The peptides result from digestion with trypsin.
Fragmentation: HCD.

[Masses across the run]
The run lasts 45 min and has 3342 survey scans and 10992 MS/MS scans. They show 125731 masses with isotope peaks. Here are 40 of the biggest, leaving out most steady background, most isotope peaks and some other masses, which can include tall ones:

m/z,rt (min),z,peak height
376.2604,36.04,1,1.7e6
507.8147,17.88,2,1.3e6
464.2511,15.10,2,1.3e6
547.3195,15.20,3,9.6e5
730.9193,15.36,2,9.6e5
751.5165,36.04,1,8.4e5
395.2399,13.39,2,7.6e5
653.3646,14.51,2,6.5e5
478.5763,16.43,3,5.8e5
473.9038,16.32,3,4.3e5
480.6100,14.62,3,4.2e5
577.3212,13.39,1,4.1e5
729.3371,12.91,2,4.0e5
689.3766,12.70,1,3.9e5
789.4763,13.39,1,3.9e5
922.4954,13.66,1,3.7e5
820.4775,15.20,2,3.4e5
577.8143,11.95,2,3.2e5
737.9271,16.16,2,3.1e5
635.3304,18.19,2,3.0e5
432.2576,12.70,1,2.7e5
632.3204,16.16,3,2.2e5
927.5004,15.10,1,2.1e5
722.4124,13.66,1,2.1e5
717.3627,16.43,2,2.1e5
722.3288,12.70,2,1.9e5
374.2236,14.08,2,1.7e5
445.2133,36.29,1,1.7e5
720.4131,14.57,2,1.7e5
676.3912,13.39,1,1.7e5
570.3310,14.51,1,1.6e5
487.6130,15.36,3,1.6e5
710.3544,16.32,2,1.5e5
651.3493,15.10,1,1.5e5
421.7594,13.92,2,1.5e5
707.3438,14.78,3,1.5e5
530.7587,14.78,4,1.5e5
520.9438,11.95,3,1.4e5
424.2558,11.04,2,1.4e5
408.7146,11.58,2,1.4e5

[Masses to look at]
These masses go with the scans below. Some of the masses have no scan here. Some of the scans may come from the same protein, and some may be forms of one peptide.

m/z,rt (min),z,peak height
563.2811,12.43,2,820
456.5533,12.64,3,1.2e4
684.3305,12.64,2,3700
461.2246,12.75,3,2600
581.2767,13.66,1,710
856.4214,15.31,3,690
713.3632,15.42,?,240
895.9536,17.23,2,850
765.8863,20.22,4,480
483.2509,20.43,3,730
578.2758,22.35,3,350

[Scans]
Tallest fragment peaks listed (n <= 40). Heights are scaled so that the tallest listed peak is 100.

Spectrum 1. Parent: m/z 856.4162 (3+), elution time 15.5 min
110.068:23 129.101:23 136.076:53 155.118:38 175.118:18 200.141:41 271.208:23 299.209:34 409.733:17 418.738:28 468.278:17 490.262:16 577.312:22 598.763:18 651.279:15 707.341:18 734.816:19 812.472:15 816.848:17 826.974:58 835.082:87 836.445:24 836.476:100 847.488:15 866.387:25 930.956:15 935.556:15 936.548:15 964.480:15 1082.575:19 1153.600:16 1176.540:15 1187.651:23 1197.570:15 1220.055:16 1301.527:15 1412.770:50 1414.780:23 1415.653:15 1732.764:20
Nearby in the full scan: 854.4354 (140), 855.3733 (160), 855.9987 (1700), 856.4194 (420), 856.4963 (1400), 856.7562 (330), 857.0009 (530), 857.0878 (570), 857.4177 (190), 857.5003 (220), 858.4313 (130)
Labelled peaks:
* 175.12 = y1
* 836.48 = y8
* 418.74 = y8^2
* 935.56 = y9
* 468.28 = y9^2
* 1082.58 = y10
* 1153.60 = y11
* 577.31 = y11^2
* 930.96 = y16^2
* 1176.54 = y20^2
* 1220.06 = y21^2
* 707.34 = b6
* 1301.53 = b10
* 651.28 = b10^2
* 816.85 = b13^2
* 866.39 = b14^2
* 409.73 = y8-18^2
* 734.82 = b12-17^2
* 835.08 = p-64^3
* 136.08 = imm(Y)
Top candidate: KSVDNYQEC(+71.04)YLAM(+15.99)VPSHAVVAR 35%

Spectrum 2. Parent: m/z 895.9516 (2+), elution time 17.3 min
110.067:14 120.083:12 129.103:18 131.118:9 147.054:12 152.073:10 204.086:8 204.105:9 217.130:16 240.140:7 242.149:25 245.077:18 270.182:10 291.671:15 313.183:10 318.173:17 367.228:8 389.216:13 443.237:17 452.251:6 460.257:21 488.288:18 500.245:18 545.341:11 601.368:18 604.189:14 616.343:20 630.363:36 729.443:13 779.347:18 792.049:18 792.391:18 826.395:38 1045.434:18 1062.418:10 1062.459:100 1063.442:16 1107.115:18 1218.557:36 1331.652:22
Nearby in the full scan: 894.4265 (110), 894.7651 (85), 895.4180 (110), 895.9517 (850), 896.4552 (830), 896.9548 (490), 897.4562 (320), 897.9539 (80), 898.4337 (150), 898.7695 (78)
Labelled peaks:
* 779.35 = y7
* 1062.46 = y10
* 1218.56 = y12
* 1331.65 = y13
* 242.15 = b2
* 313.18 = b3
* 460.26 = b4
* 630.36 = b6
* 729.44 = b7
* 1045.43 = y10-17
* 443.24 = b4-17
* 270.18 = internal LGV
* 120.08 = imm(F)
Top candidate: LQAFLGVPGEGQGC(+57.02)TSR(+14.02) 35%

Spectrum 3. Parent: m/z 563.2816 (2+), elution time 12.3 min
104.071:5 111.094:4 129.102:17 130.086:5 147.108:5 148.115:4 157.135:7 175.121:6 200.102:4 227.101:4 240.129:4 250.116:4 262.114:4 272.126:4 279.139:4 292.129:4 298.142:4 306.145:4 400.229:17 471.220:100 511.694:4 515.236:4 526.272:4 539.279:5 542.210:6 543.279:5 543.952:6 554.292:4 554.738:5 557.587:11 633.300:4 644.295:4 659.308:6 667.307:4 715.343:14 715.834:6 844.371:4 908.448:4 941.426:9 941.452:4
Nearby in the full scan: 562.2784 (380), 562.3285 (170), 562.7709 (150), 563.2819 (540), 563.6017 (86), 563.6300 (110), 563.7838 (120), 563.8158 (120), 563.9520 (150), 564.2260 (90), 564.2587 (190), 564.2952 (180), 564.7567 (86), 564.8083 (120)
Labelled peaks:
* 175.12 = y1
* 400.23 = y3
* 644.30 = y5
* 715.34 = y6
* 844.37 = y7
* 941.43 = y8
* 471.22 = y8^2
* 157.14 = a2
* 227.10 = internal PE
* 542.21 = internal PEAED
Top candidate: AIPEAEDPQR 99%

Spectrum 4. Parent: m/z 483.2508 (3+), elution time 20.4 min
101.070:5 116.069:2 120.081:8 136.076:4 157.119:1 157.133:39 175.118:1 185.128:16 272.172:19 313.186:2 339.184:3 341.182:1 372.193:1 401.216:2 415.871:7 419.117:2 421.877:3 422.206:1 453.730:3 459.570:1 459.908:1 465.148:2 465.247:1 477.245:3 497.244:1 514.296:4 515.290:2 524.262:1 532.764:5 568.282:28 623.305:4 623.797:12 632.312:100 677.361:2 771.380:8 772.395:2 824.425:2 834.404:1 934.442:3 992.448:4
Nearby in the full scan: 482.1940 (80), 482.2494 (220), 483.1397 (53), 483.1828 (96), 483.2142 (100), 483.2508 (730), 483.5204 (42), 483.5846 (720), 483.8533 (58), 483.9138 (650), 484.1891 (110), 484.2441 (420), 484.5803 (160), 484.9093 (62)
Labelled peaks: -
Top candidate: no reliable match

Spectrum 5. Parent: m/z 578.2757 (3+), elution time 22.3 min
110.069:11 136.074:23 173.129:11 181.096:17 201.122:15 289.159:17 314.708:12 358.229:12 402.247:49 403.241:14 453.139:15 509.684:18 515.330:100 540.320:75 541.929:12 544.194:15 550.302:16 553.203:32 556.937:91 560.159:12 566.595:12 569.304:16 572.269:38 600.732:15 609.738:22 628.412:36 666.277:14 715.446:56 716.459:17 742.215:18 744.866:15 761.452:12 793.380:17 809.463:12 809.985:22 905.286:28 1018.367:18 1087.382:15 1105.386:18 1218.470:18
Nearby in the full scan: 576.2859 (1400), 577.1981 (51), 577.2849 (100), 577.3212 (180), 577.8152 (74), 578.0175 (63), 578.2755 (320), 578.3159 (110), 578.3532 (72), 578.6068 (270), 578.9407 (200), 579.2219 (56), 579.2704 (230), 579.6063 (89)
Labelled peaks:
* 289.16 = y2
* 402.25 = y3
* 515.33 = y4
* 628.41 = y5
* 314.71 = y5^2
* 715.45 = y6
* 358.23 = y6^2
* 744.87 = y12^2
* 793.38 = y13^2
* 742.22 = b6
* 905.29 = b7
* 1018.37 = b8
* 1105.39 = b9
* 1218.47 = b10
* 181.10 = b2-64
* 1087.38 = b9-18
* 556.94 = p-64^3
* 572.27 = p-18^3
* 173.13 = internal LS-28
* 201.12 = internal LS
* 136.07 = imm(Y)
Top candidate: M(+15.99)PC(+57.02)AEDYLSLILNR and a sodium ion in place of a proton (+21.982 Da), position not fixed by the fragments 90%

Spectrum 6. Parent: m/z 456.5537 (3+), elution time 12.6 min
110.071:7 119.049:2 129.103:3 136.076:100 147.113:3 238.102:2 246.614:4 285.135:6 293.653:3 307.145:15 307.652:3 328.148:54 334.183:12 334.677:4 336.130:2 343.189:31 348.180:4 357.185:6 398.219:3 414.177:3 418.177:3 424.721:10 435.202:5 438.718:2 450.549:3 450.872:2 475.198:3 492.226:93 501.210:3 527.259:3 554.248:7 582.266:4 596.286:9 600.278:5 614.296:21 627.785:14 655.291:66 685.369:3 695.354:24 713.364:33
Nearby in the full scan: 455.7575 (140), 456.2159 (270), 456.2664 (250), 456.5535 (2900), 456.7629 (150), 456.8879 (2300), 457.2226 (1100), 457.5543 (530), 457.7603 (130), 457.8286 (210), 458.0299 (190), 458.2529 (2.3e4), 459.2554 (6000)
Labelled peaks:
* 147.11 = y1
* 307.15 = y2
* 435.20 = y3
* 492.23 = y4
* 246.61 = y4^2
* 655.29 = y5
* 328.15 = y5^2
* 554.25 = y9^2
* 627.79 = y10^2
* 398.22 = b3
* 527.26 = b4
* 614.30 = b5
* 307.65 = b5^2
* 713.36 = b6
* 357.19 = b6^2
* 438.72 = b7^2
* 129.10 = y1-18
* 418.18 = y3-17
* 475.20 = y4-17
* 238.10 = y4-17^2
* 596.29 = b5-18
* 695.35 = b6-18
* 348.18 = b6-18^2
* 685.37 = a6
* 450.55 = p-18^3
* 450.87 = p-17^3
* 285.14 = internal FH
* 414.18 = internal FHE
* 501.21 = internal FHES
* 110.07 = imm(H)
* 136.08 = imm(Y)
Top candidate: IFHESVYGQC(+57.02)K 99%

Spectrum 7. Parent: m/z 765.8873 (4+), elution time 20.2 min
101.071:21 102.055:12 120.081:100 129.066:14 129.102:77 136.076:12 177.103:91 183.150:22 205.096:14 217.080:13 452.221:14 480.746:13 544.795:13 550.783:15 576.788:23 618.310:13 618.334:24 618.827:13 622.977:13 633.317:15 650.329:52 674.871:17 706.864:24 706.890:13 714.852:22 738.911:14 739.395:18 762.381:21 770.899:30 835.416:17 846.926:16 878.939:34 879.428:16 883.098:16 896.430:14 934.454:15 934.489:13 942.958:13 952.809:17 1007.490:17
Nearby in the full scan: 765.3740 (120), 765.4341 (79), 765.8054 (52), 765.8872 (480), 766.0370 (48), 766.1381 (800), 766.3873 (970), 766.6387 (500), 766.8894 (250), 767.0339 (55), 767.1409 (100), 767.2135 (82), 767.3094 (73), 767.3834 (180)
Labelled peaks:
* 452.22 = y4
* 896.43 = y8
* 576.79 = y11^2
* 650.33 = y12^2
* 706.86 = y13^2
* 770.90 = y14^2
* 835.42 = y15^2
* 878.94 = y16^2
* 942.96 = y17^2
* 1007.49 = y18^2
* 952.81 = y25^3
* 205.10 = b2
* 934.45 = b8
* 129.10 = y1-18
* 544.80 = y11-64^2
* 674.87 = y13-64^2
* 762.38 = y14-17^2
* 177.10 = a2
* 129.07 = internal GA
* 217.08 = internal SE
* 101.07 = imm(Q)
* 102.06 = imm(E)
* 120.08 = imm(F)
Top candidate: GFPIKEDFLEQSEQLFGAKPM(+15.99)SLTGM(+15.99)K 90%

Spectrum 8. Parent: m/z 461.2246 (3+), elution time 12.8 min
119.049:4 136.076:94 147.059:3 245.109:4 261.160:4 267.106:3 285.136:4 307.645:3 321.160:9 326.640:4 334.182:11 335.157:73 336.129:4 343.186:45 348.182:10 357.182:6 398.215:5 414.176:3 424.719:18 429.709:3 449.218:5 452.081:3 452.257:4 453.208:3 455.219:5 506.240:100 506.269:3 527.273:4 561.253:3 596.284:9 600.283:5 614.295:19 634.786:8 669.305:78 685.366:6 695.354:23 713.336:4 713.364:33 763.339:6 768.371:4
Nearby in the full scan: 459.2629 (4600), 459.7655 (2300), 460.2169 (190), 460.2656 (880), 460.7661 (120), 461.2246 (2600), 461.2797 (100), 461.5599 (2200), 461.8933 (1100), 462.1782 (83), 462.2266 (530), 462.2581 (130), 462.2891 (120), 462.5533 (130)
Compared with scan 6, the neutral mass is about 14.01 Da heavier. The peaks in common include that scan's b3, b5, b5^2, b6 and b6^2. Moved by the same mass, divided by the ion's charge: that scan's y2 to 321.16, y3 to 449.22, y4 to 506.24, y5 to 669.31, y5^2 to 335.16.
Labelled peaks:
* 321.16 = y2
* 449.22 = y3
* 506.24 = y4
* 669.31 = y5
* 335.16 = y5^2
* 768.37 = y6
* 561.25 = y9^2
* 634.79 = y10^2
* 261.16 = b2
* 398.22 = b3
* 614.30 = b5
* 307.65 = b5^2
* 713.36 = b6
* 357.18 = b6^2
* 245.11 = y4-17^2
* 326.64 = y5-17^2
* 596.28 = b5-18
* 695.35 = b6-18
* 348.18 = b6-18^2
* 429.71 = b7-18^2
* 685.37 = a6
* 455.22 = p-18^3
* 267.11 = internal HE
* 285.14 = internal FH
* 414.18 = internal FHE
* 453.21 = internal HESV
* 136.08 = imm(Y)
Top candidate: IFHESVYGQC(+71.04)K 75%

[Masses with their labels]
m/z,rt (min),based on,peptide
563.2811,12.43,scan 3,AIPEAEDPQR
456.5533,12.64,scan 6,IFHESVYGQC(+57.02)K
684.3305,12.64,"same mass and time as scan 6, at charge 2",IFHESVYGQC(+57.02)K
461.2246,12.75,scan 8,IFHESVYGQC(+71.04)K (uncertain)
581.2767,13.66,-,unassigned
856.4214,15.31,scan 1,KSVDNYQEC(+71.04)YLAM(+15.99)VPSHAVVAR (only a guess)
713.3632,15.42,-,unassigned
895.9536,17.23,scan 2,LQAFLGVPGEGQGC(+57.02)TSR(+14.02) (only a guess)
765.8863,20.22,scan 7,GFPIKEDFLEQSEQLFGAKPM(+15.99)SLTGM(+15.99)K
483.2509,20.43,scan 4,unassigned
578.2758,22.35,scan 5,M(+15.99)PC(+57.02)AEDYLSLILNR with a sodium ion in place of a proton (+21.982 Da) (unlocalised)